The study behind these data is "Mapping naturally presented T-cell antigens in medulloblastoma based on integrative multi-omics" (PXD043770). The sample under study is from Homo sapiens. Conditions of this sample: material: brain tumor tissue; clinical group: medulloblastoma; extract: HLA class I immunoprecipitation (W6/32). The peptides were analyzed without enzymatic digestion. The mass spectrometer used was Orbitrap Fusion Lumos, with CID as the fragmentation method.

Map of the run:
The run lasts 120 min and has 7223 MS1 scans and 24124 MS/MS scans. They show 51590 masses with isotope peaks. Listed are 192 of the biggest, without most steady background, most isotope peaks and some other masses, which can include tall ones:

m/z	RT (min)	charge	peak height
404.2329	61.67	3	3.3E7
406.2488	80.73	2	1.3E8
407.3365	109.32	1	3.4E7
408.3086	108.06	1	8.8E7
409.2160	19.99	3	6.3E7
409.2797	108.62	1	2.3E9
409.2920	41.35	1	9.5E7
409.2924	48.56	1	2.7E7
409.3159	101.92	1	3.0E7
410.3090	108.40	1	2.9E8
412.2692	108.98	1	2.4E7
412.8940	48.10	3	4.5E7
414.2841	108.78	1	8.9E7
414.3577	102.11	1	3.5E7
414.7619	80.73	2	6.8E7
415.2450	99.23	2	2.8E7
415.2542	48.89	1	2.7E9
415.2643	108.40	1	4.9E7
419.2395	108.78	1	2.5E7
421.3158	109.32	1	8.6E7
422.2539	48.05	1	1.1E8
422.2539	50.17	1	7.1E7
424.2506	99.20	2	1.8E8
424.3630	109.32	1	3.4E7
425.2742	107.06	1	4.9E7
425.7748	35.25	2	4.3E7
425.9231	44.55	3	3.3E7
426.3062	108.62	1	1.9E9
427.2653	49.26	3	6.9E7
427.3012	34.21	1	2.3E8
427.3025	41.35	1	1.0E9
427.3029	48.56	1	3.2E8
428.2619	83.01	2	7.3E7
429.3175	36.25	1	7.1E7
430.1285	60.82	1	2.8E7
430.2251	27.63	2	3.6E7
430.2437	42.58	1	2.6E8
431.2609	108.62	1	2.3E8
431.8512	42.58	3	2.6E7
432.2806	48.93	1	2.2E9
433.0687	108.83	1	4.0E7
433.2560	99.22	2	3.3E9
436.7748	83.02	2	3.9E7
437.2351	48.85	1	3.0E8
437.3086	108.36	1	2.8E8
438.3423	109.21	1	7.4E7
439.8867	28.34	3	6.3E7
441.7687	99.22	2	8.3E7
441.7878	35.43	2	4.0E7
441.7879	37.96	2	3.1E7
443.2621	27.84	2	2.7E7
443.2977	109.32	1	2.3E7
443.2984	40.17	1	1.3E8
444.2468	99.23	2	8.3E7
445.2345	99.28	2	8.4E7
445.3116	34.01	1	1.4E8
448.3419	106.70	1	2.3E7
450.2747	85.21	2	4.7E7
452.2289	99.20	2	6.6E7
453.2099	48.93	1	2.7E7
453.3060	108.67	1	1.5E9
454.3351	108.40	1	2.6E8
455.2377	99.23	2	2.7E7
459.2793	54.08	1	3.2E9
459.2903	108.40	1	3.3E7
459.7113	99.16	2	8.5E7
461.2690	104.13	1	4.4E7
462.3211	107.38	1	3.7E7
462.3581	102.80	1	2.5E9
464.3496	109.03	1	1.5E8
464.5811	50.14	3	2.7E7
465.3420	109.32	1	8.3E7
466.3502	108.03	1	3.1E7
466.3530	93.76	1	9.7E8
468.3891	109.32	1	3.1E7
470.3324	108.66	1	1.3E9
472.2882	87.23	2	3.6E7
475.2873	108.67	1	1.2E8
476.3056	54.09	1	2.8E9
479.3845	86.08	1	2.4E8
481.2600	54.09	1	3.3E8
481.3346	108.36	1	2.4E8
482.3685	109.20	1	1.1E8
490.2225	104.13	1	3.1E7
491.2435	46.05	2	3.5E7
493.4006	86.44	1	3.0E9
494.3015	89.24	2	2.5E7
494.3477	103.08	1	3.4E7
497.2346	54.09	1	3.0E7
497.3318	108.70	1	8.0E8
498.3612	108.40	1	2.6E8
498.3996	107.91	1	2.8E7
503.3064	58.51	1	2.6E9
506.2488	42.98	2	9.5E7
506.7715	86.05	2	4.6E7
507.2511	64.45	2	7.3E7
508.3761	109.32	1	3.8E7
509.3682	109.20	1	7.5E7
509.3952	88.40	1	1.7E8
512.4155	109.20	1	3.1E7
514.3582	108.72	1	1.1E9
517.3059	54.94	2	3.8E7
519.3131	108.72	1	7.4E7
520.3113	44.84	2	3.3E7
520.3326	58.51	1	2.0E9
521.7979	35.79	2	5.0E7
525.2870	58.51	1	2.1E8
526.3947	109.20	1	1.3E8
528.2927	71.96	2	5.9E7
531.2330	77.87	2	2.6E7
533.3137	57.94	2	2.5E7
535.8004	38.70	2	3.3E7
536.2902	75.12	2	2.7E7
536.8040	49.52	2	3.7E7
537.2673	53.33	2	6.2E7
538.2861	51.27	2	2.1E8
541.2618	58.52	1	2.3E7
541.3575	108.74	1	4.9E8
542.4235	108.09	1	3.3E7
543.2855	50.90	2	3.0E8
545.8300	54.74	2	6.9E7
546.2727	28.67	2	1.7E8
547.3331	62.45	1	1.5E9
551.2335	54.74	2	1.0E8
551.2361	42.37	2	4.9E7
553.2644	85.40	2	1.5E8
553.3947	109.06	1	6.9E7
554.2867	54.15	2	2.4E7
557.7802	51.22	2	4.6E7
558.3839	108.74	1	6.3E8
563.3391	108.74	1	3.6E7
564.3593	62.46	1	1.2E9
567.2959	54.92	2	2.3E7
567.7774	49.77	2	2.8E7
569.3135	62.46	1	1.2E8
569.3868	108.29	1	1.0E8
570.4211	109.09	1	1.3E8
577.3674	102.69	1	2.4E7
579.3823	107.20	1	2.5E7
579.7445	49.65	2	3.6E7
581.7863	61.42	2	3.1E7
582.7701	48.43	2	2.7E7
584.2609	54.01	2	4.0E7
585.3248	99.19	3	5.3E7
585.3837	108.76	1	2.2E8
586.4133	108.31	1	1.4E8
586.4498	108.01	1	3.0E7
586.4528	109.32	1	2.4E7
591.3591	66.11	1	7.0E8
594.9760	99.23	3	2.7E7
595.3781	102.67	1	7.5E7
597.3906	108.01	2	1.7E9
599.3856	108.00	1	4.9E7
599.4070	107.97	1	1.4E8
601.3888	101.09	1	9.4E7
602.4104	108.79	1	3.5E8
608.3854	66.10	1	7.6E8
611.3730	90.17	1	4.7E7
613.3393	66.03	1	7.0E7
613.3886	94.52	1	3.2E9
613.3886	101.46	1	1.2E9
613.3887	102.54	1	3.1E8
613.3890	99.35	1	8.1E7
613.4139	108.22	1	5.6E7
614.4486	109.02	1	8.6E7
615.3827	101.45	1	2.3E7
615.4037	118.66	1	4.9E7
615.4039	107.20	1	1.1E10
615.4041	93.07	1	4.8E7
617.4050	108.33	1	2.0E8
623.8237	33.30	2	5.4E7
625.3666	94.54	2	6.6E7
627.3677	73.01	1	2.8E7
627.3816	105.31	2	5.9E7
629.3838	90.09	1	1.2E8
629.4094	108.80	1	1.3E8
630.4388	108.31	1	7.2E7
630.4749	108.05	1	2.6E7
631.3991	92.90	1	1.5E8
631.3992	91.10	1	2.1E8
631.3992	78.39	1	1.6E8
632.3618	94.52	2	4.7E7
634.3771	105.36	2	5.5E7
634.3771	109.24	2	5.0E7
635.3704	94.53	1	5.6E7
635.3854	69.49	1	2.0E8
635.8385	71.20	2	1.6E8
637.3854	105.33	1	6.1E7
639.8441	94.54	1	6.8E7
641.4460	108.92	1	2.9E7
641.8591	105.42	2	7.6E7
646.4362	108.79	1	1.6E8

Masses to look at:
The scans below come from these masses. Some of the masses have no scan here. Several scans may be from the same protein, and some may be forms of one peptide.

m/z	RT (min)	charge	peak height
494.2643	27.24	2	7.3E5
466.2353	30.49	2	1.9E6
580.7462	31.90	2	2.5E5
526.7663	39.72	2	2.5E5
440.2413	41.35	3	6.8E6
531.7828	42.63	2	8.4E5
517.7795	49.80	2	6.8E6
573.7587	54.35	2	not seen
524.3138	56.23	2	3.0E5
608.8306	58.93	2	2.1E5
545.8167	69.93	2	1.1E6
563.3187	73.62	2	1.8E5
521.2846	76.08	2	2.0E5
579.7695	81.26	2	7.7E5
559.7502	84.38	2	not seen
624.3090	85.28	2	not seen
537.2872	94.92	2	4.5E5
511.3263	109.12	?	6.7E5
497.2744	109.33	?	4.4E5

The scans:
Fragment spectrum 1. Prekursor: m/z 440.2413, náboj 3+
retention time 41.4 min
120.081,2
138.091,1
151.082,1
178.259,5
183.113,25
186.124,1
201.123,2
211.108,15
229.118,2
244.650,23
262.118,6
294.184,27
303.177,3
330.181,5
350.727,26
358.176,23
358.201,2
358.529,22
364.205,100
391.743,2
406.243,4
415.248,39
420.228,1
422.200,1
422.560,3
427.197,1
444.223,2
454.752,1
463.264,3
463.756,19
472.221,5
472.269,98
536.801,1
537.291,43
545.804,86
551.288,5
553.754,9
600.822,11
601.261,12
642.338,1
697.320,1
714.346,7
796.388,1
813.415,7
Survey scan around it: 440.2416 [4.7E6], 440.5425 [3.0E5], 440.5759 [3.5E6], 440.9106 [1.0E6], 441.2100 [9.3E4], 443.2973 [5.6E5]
Candidate: EVFNELVGKQR (0.99)
From: Integrin beta-1 (ITGB1, P05556)
Ions assigned:
| m/z | ion |
|---|---|
| 120.081 | imm(F) |
| 186.124 | int. GK |
| 201.123 | a_2 |
| 211.108 | b_2-H2O |
| 229.118 | b_2 |
| 244.650 | y_4++ |
| 262.118 | int. FN |
| 294.184 | y_5++ |
| 303.177 | y_2 |
| 350.727 | y_6++ |
| 358.176 | b_3-H2O |
| 364.205 | y_9+++ |
| 406.243 | y_7-H2O++ |
| 415.248 | y_7++ |
| 463.264 | y_8-H2O++ |
| 463.756 | y_8-NH3++ |
| 472.221 | b_4-H2O |
| 472.269 | y_8++ |
| 536.801 | y_9-H2O++ |
| 537.291 | y_9-NH3++ |
| 545.804 | y_9++ |
| 601.261 | b_5-H2O |
| 714.346 | b_6-H2O |
| 813.415 | b_7-H2O |

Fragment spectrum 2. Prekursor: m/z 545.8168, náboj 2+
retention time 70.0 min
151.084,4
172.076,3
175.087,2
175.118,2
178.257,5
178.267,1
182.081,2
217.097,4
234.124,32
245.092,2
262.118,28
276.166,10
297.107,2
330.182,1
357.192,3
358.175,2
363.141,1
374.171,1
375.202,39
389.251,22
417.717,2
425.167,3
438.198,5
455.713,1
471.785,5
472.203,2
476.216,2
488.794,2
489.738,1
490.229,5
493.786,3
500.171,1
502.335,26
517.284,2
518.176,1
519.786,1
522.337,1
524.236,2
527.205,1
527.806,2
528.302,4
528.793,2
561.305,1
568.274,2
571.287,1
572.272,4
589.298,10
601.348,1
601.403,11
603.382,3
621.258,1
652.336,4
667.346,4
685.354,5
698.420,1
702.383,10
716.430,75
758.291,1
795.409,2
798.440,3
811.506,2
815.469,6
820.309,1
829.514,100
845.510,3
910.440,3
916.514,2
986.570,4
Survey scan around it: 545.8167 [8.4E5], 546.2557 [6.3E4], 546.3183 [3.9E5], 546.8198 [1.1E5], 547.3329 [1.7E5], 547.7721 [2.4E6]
Candidate: NFIDVIITR (0.99)
From: Nuclear receptor corepressor 1 (NCOR1, O75376)
Ions assigned:
| m/z | ion |
|---|---|
| 175.118 | y_1 |
| 234.124 | a_2 |
| 245.092 | b_2-NH3 |
| 262.118 | b_2 |
| 276.166 | y_2 |
| 357.192 | b_3-H2O |
| 358.175 | b_3-NH3 |
| 375.202 | b_3 |
| 389.251 | y_3 |
| 488.794 | y_8++ |
| 490.229 | b_4 |
| 502.335 | y_4 |
| 561.305 | a_5 |
| 571.287 | b_5-H2O |
| 572.272 | b_5-NH3 |
| 589.298 | b_5 |
| 601.403 | y_5 |
| 685.354 | b_6-NH3 |
| 698.420 | y_6-H2O |
| 702.383 | b_6 |
| 716.430 | y_6 |
| 798.440 | b_7-NH3 |
| 811.506 | y_7-H2O |
| 815.469 | b_7 |
| 829.514 | y_7 |
| 916.514 | b_8 |

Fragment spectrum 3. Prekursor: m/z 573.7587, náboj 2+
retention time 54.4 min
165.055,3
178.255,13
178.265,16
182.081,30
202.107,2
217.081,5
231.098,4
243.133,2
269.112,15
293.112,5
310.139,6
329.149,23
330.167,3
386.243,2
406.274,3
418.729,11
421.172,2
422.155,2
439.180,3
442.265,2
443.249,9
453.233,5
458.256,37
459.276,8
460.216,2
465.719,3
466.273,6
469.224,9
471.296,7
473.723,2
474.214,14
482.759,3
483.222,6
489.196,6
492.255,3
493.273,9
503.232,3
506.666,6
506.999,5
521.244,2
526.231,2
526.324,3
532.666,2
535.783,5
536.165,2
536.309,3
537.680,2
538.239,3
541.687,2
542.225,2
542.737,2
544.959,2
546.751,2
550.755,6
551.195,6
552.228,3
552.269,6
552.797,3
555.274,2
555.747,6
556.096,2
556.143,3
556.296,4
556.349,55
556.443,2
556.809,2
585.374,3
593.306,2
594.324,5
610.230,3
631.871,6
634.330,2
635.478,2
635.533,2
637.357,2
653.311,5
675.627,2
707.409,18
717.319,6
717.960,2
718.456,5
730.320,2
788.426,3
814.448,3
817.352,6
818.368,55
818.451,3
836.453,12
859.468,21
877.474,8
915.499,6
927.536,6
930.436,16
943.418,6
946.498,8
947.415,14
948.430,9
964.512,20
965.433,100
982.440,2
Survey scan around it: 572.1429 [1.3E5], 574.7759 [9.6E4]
Candidate: SELSHYTFY (0.99)
From: Membrane progestin receptor beta (PAQR8, Q8TEZ7)
Ions assigned:
| m/z | ion |
|---|---|
| 182.081 | y_1 |
| 217.081 | b_2 |
| 329.149 | y_2 |
| 330.167 | b_3 |
| 465.719 | y_7++ |
| 474.214 | b_8-H2O++ |
| 483.222 | b_8++ |
| 717.319 | b_6 |
| 730.320 | y_5 |
| 817.352 | y_6 |
| 818.368 | b_7 |
| 930.436 | y_7 |
| 965.433 | b_8 |
Likely interfering peptide: HEIITLEQY (2+), giving y_2 310.139, y_3 439.180, y_4 552.269, b_5 594.324, y_5 653.311, b_6 707.409, b_7 836.453, b_8 964.512

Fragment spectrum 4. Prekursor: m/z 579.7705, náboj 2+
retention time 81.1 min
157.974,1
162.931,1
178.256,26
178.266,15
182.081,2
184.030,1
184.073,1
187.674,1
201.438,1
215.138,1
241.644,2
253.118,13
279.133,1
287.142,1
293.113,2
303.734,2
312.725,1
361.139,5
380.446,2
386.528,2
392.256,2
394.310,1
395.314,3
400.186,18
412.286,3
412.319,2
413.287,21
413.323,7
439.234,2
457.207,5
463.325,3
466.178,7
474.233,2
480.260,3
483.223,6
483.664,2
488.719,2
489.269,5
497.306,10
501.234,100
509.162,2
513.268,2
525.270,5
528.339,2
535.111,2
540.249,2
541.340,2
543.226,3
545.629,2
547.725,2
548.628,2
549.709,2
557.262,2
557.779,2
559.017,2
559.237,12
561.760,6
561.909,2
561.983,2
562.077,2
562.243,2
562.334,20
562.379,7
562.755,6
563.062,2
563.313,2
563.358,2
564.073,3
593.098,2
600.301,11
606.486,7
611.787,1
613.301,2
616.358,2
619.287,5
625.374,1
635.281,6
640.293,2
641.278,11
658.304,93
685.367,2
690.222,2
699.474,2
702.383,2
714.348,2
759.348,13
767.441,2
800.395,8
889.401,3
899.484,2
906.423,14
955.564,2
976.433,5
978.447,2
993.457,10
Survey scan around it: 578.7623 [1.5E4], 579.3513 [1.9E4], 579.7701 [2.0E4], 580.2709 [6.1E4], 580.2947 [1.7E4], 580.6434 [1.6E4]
Candidate: SELDNVTFSF (0.99)
From: Phosphatidylinositol 3,4,5-trisphosphate-dependent Rac exchanger 1 protein (PREX1, Q8TCU6)
Ions assigned:
| m/z | ion |
|---|---|
| 253.118 | y_2 |
| 400.186 | y_3 |
| 483.223 | y_4-H2O |
| 501.234 | y_4 |
| 559.237 | b_5 |
| 600.301 | y_5 |
| 640.293 | b_6-H2O |
| 641.278 | b_6-NH3 |
| 658.304 | b_6 |
| 714.348 | y_6 |
| 759.348 | b_7 |
| 889.401 | b_8-NH3 |
| 906.423 | b_8 |
| 976.433 | b_9-NH3 |
| 993.457 | b_9 |

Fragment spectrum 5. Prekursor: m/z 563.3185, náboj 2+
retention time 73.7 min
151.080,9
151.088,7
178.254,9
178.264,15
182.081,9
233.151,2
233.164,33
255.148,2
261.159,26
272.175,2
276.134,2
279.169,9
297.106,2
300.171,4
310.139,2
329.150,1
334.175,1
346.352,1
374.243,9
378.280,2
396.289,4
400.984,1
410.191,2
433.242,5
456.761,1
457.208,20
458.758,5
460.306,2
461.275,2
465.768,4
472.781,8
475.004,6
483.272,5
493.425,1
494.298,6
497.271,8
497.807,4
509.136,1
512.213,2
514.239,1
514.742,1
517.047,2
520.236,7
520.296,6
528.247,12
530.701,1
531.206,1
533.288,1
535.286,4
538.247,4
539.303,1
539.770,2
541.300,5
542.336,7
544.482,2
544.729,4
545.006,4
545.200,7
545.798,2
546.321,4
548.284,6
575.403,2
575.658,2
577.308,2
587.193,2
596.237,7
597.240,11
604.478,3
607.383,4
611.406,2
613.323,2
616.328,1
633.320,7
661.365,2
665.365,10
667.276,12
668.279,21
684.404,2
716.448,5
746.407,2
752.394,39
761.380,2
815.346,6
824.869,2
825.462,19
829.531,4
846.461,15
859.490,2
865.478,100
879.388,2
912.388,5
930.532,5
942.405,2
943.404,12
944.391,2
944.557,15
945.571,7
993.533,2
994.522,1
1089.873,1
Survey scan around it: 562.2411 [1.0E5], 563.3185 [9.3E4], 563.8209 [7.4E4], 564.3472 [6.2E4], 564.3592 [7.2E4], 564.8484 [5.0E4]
Candidate: FILSVRLDY (0.99)
From: Inositol 1,4,5-trisphosphate-gated calcium channel ITPR2 (ITPR2, Q14571)
Ions assigned:
| m/z | ion |
|---|---|
| 182.081 | y_1 |
| 233.164 | a_2 |
| 261.159 | b_2 |
| 297.106 | y_2 |
| 374.243 | b_3 |
| 410.191 | y_3 |
| 433.242 | y_7++ |
| 461.275 | b_4 |
| 472.781 | b_8++ |
| 542.336 | b_5-H2O |
| 548.284 | y_4-H2O |
| 665.365 | y_5 |
| 716.448 | b_6 |
| 752.394 | y_6 |
| 829.531 | b_7 |
| 865.478 | y_7 |
| 944.557 | b_8 |
Likely interfering peptide: GLM[Oxidation]DYAFQY (2+), giving y_2 310.139, y_3 457.208, y_4 528.247, b_5 596.237, b_6 667.276, b_8 942.405

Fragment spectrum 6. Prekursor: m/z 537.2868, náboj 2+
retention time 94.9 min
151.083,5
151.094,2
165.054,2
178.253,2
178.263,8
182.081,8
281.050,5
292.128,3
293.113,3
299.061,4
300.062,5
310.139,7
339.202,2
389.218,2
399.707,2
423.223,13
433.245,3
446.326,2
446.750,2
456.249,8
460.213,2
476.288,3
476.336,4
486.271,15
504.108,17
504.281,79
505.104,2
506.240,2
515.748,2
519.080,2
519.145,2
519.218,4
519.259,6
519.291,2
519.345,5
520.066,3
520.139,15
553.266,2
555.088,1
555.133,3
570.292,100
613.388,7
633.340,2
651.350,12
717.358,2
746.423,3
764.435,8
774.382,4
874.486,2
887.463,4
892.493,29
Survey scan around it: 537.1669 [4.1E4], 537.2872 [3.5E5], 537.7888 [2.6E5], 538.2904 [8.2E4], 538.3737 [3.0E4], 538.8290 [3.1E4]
Candidate: SVLGFFIQY (0.99)
From: Sodium/hydrogen exchanger 9B2 (SLC9B2, Q86UD5)
Ions assigned:
| m/z | ion |
|---|---|
| 182.081 | y_1 |
| 292.128 | y_2-H2O |
| 293.113 | y_2-NH3 |
| 310.139 | y_2 |
| 339.202 | b_4-H2O |
| 389.218 | int. FIQ |
| 423.223 | y_3 |
| 476.288 | a_5 |
| 486.271 | b_5-H2O |
| 504.281 | b_5 |
| 553.266 | y_4-NH3 |
| 570.292 | y_4 |
| 633.340 | b_6-H2O |
| 651.350 | b_6 |
| 717.358 | y_5 |
| 746.423 | b_7-H2O |
| 764.435 | b_7 |
| 774.382 | y_6 |
| 874.486 | b_8-H2O |
| 887.463 | y_7 |
| 892.493 | b_8 |

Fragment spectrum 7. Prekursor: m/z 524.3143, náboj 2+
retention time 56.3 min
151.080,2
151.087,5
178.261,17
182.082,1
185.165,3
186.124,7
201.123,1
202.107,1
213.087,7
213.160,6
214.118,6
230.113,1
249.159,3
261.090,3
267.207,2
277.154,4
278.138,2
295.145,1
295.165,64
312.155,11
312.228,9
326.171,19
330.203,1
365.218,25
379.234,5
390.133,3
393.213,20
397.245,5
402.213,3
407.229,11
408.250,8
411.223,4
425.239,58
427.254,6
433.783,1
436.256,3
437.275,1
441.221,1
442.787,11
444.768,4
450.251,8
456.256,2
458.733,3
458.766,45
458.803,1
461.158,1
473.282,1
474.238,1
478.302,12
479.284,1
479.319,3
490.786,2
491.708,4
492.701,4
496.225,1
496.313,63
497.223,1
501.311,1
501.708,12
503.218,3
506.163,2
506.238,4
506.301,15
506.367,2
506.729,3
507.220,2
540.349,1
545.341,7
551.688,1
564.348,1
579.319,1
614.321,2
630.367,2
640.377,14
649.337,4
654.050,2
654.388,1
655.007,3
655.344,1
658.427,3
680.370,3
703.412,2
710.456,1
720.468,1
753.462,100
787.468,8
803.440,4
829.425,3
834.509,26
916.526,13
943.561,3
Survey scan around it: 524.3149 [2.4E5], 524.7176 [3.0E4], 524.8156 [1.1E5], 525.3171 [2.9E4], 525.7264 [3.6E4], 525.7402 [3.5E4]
Candidate: NVNKALIYL (0.99)
From: Supervillin (SVIL, O95425)
Ions assigned:
| m/z | ion |
|---|---|
| 186.124 | a_2 |
| 214.118 | b_2 |
| 277.154 | y_2-H2O |
| 295.165 | y_2 |
| 408.250 | y_3 |
| 450.251 | b_8-NH3++ |
| 456.256 | b_4 |
| 458.766 | b_8++ |
| 640.377 | b_6 |
| 720.468 | y_6 |
| 753.462 | b_7 |
| 834.509 | y_7 |
| 916.526 | b_8 |
Likely interfering peptide: MEEIGRISI (2+), giving b_2 261.090, b_3 390.133, b_4 503.218, y_5 545.341, y_6 658.427, y_7 787.468, b_7 829.425

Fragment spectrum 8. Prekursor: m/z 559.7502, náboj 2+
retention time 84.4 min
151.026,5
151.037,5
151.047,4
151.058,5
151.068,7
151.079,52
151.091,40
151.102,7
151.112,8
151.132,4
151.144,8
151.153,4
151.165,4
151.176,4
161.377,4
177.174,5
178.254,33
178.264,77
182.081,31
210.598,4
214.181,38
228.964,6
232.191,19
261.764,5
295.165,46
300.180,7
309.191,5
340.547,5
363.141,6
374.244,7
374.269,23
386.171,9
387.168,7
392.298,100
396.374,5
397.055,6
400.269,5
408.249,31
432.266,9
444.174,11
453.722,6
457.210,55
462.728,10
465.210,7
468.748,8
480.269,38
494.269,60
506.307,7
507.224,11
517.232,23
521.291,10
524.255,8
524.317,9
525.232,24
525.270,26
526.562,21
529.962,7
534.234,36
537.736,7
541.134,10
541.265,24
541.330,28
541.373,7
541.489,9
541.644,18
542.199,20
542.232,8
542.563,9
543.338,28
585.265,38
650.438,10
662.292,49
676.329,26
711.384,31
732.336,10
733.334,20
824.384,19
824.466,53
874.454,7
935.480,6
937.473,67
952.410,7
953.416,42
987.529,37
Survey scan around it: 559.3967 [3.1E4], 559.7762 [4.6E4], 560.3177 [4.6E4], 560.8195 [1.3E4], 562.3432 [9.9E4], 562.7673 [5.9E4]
Candidate: AEWFQAGYF (0.99)
From: GRB10-interacting GYF protein 2 (GIGYF2, Q6Y7W6) (or a close relative)
Ions assigned:
| m/z | ion |
|---|---|
| 386.171 | y_3 |
| 387.168 | b_3 |
| 457.210 | y_4 |
| 534.234 | b_4 |
| 585.265 | y_5 |
| 662.292 | b_5 |
| 732.336 | y_6 |
| 733.334 | b_6 |
| 953.416 | b_8 |

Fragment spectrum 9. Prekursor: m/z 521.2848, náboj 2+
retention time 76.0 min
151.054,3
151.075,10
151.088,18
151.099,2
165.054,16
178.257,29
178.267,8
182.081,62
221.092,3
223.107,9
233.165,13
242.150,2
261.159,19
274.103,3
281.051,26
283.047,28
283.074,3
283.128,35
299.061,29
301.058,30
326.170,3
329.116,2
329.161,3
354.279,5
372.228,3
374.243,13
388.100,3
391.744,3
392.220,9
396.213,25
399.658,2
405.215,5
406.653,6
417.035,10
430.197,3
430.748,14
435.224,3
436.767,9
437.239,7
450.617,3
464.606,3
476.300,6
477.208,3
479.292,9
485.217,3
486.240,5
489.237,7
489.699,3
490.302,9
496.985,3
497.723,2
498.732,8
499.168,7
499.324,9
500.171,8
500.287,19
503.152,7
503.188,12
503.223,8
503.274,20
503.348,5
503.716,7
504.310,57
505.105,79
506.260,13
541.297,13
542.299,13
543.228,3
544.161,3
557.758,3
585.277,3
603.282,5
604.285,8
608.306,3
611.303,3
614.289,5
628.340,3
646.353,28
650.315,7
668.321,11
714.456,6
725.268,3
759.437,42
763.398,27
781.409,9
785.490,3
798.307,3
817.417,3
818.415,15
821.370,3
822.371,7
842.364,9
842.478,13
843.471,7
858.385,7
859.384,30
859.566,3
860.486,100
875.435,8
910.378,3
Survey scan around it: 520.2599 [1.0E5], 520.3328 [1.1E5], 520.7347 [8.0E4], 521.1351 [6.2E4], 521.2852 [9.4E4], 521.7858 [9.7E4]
Candidate: FILGSQLTY (0.99)
From: Zinc finger protein 571 (ZNF571, Q7Z3V5)
Ions assigned:
| m/z | ion |
|---|---|
| 182.081 | y_1 |
| 233.165 | a_2 |
| 261.159 | b_2 |
| 283.128 | y_2 |
| 374.243 | b_3 |
| 396.213 | y_3 |
| 500.287 | b_5-H2O |
| 506.260 | y_4-H2O |
| 611.303 | y_5 |
| 628.340 | b_6-H2O |
| 646.353 | b_6 |
| 650.315 | y_6-H2O |
| 668.321 | y_6 |
| 759.437 | b_7 |
| 763.398 | y_7-H2O |
| 781.409 | y_7 |
| 842.478 | b_8-H2O |
| 860.486 | b_8 |

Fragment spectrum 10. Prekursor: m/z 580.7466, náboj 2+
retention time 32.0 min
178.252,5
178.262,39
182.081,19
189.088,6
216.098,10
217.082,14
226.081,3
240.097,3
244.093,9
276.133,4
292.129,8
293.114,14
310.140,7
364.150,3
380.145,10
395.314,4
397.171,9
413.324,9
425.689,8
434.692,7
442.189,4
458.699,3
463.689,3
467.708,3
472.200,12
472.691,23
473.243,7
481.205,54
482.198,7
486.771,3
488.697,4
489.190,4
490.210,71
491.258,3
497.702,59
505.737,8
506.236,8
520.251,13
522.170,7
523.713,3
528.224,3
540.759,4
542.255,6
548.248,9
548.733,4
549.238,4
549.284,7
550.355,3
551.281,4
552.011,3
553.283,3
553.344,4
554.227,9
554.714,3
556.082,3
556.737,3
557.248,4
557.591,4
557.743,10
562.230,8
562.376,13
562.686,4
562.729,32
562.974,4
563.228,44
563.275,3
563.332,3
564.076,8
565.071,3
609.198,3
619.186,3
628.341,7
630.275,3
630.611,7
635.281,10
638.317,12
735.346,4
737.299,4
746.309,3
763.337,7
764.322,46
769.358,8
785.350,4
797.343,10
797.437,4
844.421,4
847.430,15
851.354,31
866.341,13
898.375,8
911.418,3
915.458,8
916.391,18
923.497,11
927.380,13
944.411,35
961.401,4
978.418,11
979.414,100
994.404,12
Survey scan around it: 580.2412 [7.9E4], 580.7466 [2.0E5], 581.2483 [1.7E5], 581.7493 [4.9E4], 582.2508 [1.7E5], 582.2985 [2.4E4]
Candidate: SEFRDESQY (0.99)
From: Phosphatidylinositol 3,4,5-trisphosphate-dependent Rac exchanger 1 protein (PREX1, Q8TCU6)
Ions assigned:
| m/z | ion |
|---|---|
| 182.081 | y_1 |
| 189.088 | a_2 |
| 216.098 | int. SQ |
| 217.082 | b_2 |
| 292.129 | y_2-H2O |
| 293.114 | y_2-NH3 |
| 310.140 | y_2 |
| 364.150 | b_3 |
| 380.145 | y_3-NH3 |
| 397.171 | y_3 |
| 481.205 | b_8-H2O++ |
| 490.210 | b_8++ |
| 520.251 | b_4 |
| 528.224 | y_8-H2O++ |
| 548.248 | int. EFRD |
| 635.281 | b_5 |
| 746.309 | b_6-H2O |
| 764.322 | b_6 |
| 797.343 | y_6 |
| 851.354 | b_7 |
| 927.380 | y_7-NH3 |
| 944.411 | y_7 |
| 961.401 | b_8-H2O |
| 979.414 | b_8 |

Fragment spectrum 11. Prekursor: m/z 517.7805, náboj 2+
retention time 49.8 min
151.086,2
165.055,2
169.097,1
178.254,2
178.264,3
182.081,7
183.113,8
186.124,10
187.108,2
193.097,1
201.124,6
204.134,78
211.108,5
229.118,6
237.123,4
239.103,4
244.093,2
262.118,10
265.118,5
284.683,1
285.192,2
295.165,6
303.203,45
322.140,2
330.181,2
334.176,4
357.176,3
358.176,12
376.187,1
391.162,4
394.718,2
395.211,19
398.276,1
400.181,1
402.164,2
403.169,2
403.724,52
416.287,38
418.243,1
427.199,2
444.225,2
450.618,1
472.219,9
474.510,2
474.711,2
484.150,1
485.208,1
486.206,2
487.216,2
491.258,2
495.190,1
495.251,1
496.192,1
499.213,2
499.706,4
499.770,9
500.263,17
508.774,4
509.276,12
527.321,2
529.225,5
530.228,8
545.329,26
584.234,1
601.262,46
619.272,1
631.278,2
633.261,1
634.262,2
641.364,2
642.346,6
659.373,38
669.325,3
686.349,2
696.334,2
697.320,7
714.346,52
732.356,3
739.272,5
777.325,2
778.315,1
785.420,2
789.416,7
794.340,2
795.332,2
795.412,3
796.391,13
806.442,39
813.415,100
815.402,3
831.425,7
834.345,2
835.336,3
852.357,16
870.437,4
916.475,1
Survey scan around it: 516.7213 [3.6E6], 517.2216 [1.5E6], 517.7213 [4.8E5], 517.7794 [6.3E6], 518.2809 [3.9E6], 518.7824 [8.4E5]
Candidate: EVFNELVGK (0.99)
From: Integrin beta-1 (ITGB1, P05556)
Ions assigned:
| m/z | ion |
|---|---|
| 186.124 | y_2-H2O |
| 187.108 | y_2-NH3 |
| 201.124 | a_2 |
| 204.134 | y_2 |
| 211.108 | b_2-H2O |
| 229.118 | b_2 |
| 244.093 | int. NE |
| 262.118 | int. FN |
| 285.192 | y_3-H2O |
| 303.203 | y_3 |
| 357.176 | int. NEL |
| 358.176 | b_3-H2O |
| 376.187 | b_3 |
| 391.162 | int. FNE |
| 394.718 | y_7-H2O++ |
| 395.211 | y_7-NH3++ |
| 398.276 | y_4-H2O |
| 403.724 | y_7++ |
| 416.287 | y_4 |
| 472.219 | b_4-H2O |
| 508.774 | precursor-H2O++ |
| 527.321 | y_5-H2O |
| 545.329 | y_5 |
| 601.262 | b_5-H2O |
| 619.272 | b_5 |
| 641.364 | y_6-H2O |
| 642.346 | y_6-NH3 |
| 659.373 | y_6 |
| 714.346 | b_6-H2O |
| 732.356 | b_6 |
| 789.416 | y_7-NH3 |
| 806.442 | y_7 |
| 813.415 | b_7-H2O |
| 831.425 | b_7 |
| 870.437 | b_8-H2O |

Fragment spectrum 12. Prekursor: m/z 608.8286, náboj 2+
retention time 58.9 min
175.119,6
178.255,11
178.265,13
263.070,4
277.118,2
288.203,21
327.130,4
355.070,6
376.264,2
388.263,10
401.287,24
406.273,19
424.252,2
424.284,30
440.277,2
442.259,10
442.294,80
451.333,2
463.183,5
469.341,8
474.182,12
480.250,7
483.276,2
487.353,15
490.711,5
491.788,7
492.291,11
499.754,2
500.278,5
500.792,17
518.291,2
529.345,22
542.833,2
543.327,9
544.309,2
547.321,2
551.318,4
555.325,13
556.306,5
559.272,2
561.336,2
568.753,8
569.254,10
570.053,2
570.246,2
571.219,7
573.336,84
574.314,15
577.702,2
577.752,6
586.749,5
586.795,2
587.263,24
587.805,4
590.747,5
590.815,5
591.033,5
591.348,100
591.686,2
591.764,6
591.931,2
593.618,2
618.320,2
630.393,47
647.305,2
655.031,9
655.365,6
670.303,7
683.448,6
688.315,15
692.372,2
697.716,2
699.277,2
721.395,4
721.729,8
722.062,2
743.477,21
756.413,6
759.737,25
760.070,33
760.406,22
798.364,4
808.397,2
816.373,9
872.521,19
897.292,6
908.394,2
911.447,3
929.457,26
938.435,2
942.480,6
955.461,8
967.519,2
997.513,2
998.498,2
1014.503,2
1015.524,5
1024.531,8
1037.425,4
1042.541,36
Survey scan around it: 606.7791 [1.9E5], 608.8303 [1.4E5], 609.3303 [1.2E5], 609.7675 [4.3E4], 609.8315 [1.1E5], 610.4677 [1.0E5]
Candidate: DTQELTQILR (0.99)
From: Synaptosomal-associated protein 47 (SNAP47, Q5SQN1)
Ions assigned:
| m/z | ion |
|---|---|
| 175.119 | y_1 |
| 288.203 | y_2 |
| 327.130 | b_3-H2O |
| 401.287 | y_3 |
| 474.182 | b_4 |
| 491.788 | y_8-H2O++ |
| 500.792 | y_8++ |
| 529.345 | y_4 |
| 551.318 | y_9++ |
| 559.272 | a_5 |
| 569.254 | b_5-H2O |
| 570.246 | b_5-NH3 |
| 587.263 | b_5 |
| 630.393 | y_5 |
| 670.303 | b_6-H2O |
| 688.315 | b_6 |
| 743.477 | y_6 |
| 798.364 | b_7-H2O |
| 816.373 | b_7 |
| 872.521 | y_7 |
| 911.447 | b_8-H2O |
| 929.457 | b_8 |
| 1024.531 | b_9-H2O |
| 1042.541 | b_9 |

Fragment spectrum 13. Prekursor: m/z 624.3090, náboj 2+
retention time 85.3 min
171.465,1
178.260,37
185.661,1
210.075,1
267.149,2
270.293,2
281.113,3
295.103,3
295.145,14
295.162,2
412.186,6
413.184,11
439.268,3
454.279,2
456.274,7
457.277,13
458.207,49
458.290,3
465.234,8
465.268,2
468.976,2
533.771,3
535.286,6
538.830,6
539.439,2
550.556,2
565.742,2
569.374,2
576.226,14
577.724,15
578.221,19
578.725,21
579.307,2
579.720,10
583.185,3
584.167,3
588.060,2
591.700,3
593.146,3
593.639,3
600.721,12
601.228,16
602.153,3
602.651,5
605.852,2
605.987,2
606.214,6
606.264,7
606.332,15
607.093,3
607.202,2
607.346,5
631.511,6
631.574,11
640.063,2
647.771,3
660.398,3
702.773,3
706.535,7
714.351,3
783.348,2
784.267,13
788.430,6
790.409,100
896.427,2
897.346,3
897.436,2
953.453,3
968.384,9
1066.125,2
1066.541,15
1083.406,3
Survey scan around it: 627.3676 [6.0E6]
Candidate: FFYPGGNIGLY (0.99)
From: Reelin (RELN, P78509)
Ions assigned:
| m/z | ion |
|---|---|
| 267.149 | a_2 |
| 295.145 | b_2 |
| 295.162 | y_2 |
| 458.207 | b_3 |
| 465.268 | y_4 |
| 579.307 | y_5 |
| 783.348 | b_7 |
| 790.409 | y_8 |
| 896.427 | b_8 |
| 897.436 | b_8 iso1 |
| 953.453 | b_9 |
| 1066.541 | b_10 |

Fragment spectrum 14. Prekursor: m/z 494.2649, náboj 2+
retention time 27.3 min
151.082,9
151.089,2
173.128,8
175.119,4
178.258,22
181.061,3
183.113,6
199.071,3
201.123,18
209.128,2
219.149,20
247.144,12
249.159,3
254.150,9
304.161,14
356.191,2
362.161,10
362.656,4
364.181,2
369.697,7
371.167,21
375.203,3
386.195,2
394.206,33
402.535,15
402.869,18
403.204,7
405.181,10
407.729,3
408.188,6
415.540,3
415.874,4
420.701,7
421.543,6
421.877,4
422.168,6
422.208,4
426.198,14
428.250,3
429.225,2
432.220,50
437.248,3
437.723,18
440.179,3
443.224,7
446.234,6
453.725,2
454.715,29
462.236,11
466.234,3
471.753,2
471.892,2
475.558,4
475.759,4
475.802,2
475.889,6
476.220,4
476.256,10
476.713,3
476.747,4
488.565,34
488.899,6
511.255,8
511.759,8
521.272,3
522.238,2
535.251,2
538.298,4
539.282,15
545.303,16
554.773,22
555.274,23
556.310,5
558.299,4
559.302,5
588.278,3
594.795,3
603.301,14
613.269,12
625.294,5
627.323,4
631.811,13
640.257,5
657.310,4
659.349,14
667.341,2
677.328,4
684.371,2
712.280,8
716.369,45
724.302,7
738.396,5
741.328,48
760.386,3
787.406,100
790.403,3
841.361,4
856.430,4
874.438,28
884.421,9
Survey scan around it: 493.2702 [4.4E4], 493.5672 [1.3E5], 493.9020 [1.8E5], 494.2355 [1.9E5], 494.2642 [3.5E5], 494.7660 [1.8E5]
Candidate: ISAGNIQER (0.99)
From: Phosphatidylinositol 3,4,5-trisphosphate-dependent Rac exchanger 1 protein (PREX1, Q8TCU6)
Ions assigned:
| m/z | ion |
|---|---|
| 173.128 | a_2 |
| 175.119 | y_1 |
| 183.113 | b_2-H2O |
| 201.123 | b_2 |
| 254.150 | b_3-H2O |
| 304.161 | y_2 |
| 356.191 | int. NIQ |
| 394.206 | y_7++ |
| 426.198 | b_5-NH3 |
| 432.220 | y_3 |
| 437.723 | y_8++ |
| 443.224 | b_5 |
| 538.298 | b_6-H2O |
| 539.282 | b_6-NH3 |
| 545.303 | y_4 |
| 556.310 | b_6 |
| 659.349 | y_5 |
| 667.341 | b_7-NH3 |
| 684.371 | b_7 |
| 716.369 | y_6 |
| 787.406 | y_7 |
| 856.430 | y_8-H2O |
| 874.438 | y_8 |

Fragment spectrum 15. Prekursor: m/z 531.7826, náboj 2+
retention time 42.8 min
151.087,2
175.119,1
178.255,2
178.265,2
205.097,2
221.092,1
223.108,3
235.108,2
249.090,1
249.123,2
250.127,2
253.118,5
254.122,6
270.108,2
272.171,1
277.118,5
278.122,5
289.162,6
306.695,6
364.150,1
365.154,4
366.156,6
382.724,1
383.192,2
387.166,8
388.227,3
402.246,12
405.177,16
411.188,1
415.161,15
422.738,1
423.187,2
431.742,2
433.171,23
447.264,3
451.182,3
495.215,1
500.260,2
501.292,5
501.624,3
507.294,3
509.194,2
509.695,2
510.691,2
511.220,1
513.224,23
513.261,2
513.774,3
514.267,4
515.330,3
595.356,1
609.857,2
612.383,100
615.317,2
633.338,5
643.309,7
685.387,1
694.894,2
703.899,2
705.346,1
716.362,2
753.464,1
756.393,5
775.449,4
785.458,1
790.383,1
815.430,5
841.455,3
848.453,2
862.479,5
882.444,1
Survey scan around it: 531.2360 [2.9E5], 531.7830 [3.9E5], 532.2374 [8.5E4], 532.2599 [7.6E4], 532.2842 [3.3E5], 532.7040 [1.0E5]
Candidate: EASYPILNR (0.99)
From: Supervillin (SVIL, O95425)
Ions assigned:
| m/z | ion |
|---|---|
| 175.119 | y_1 |
| 270.108 | b_3-H2O |
| 289.162 | y_2 |
| 306.695 | y_5++ |
| 388.227 | y_6++ |
| 402.246 | y_3 |
| 422.738 | y_7-H2O++ |
| 423.187 | a_4 |
| 431.742 | y_7++ |
| 433.171 | b_4-H2O |
| 451.182 | b_4 |
| 515.330 | y_4 |
| 595.356 | y_5-NH3 |
| 612.383 | y_5 |
| 643.309 | b_6-H2O |
| 756.393 | b_7-H2O |
| 775.449 | y_6 |
| 862.479 | y_7 |

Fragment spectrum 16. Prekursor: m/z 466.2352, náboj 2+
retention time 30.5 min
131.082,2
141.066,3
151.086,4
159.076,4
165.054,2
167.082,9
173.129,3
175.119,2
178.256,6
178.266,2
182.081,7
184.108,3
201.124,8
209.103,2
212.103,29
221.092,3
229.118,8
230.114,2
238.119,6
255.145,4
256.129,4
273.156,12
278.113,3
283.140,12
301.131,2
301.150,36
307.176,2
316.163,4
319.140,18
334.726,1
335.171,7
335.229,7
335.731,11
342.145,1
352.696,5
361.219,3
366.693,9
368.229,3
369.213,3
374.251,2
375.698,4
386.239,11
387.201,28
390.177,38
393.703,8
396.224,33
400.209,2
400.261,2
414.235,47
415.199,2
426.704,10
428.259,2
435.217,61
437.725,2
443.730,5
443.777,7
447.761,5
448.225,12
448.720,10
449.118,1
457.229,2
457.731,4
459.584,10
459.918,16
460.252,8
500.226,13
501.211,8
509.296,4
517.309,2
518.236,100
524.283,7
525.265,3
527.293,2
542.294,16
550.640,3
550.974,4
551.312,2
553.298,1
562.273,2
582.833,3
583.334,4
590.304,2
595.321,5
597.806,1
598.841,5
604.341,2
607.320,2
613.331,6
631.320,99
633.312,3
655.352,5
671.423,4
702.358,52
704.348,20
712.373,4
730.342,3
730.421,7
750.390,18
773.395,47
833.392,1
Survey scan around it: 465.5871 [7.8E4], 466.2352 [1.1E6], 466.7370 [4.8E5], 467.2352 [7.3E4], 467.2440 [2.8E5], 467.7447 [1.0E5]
Candidate: GTAAIQAHY (0.99)
From: Transcription factor SOX-10 (SOX10, P56693)
Ions assigned:
| m/z | ion |
|---|---|
| 131.082 | a_2 |
| 141.066 | b_2-H2O |
| 159.076 | b_2 |
| 182.081 | y_1 |
| 209.103 | int. AH |
| 212.103 | b_3-H2O |
| 230.114 | b_3 |
| 273.156 | a_4 |
| 283.140 | b_4-H2O |
| 301.131 | y_2-H2O |
| 301.150 | b_4 |
| 316.163 | y_5++ |
| 319.140 | y_2 |
| 366.693 | b_8-H2O++ |
| 375.698 | b_8++ |
| 386.239 | a_5 |
| 387.201 | y_7++ |
| 390.177 | y_3 |
| 396.224 | b_5-H2O |
| 414.235 | b_5 |
| 437.725 | y_8++ |
| 457.229 | precursor-H2O++ |
| 500.226 | y_4-H2O |
| 501.211 | y_4-NH3 |
| 518.236 | y_4 |
| 524.283 | b_6-H2O |
| 525.265 | b_6-NH3 |
| 542.294 | b_6 |
| 595.321 | b_7-H2O |
| 613.331 | b_7 |
| 631.320 | y_5 |
| 702.358 | y_6 |
| 750.390 | b_8 |
| 773.395 | y_7 |

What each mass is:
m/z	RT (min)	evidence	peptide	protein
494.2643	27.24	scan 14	ISAGNIQER	PREX1
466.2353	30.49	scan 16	GTAAIQAHY	SOX10
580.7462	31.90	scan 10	SEFRDESQY	PREX1
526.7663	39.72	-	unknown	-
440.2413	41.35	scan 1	EVFNELVGKQR	ITGB1
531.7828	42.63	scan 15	EASYPILNR	SVIL
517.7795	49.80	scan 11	EVFNELVGK	ITGB1
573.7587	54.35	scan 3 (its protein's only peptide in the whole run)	SELSHYTFY	PAQR8 (rests on one peptide)
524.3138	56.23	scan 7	NVNKALIYL	SVIL
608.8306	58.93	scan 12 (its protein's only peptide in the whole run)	DTQELTQILR	SNAP47 (rests on one peptide)
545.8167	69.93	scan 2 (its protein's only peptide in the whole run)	NFIDVIITR	NCOR1 (rests on one peptide)
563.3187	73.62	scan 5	FILSVRLDY	ITPR2
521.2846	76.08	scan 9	FILGSQLTY	ZNF571
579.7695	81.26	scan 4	SELDNVTFSF	PREX1
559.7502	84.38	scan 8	AEWFQAGYF	GIGYF2 (or a close relative)
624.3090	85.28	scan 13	FFYPGGNIGLY	RELN
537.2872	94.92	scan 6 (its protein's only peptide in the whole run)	SVLGFFIQY	SLC9B2 (rests on one peptide)
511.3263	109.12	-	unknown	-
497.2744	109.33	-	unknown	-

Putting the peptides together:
- Scans 1 and 11: 2 peptides of Integrin beta-1 (ITGB1, P05556). These scans cover residues 230-240 of its 798 residues.
- Scans 4, 10 and 14: 3 peptides of Phosphatidylinositol 3,4,5-trisphosphate-dependent Rac exchanger 1 protein (PREX1, Q8TCU6). These scans cover residues 281-289, 584-592 and 1404-1413 of its 1659 residues.
- Scans 7 and 15: 2 peptides of Supervillin (SVIL, O95425). These scans cover residues 973-981 and 1916-1924 of its 2214 residues.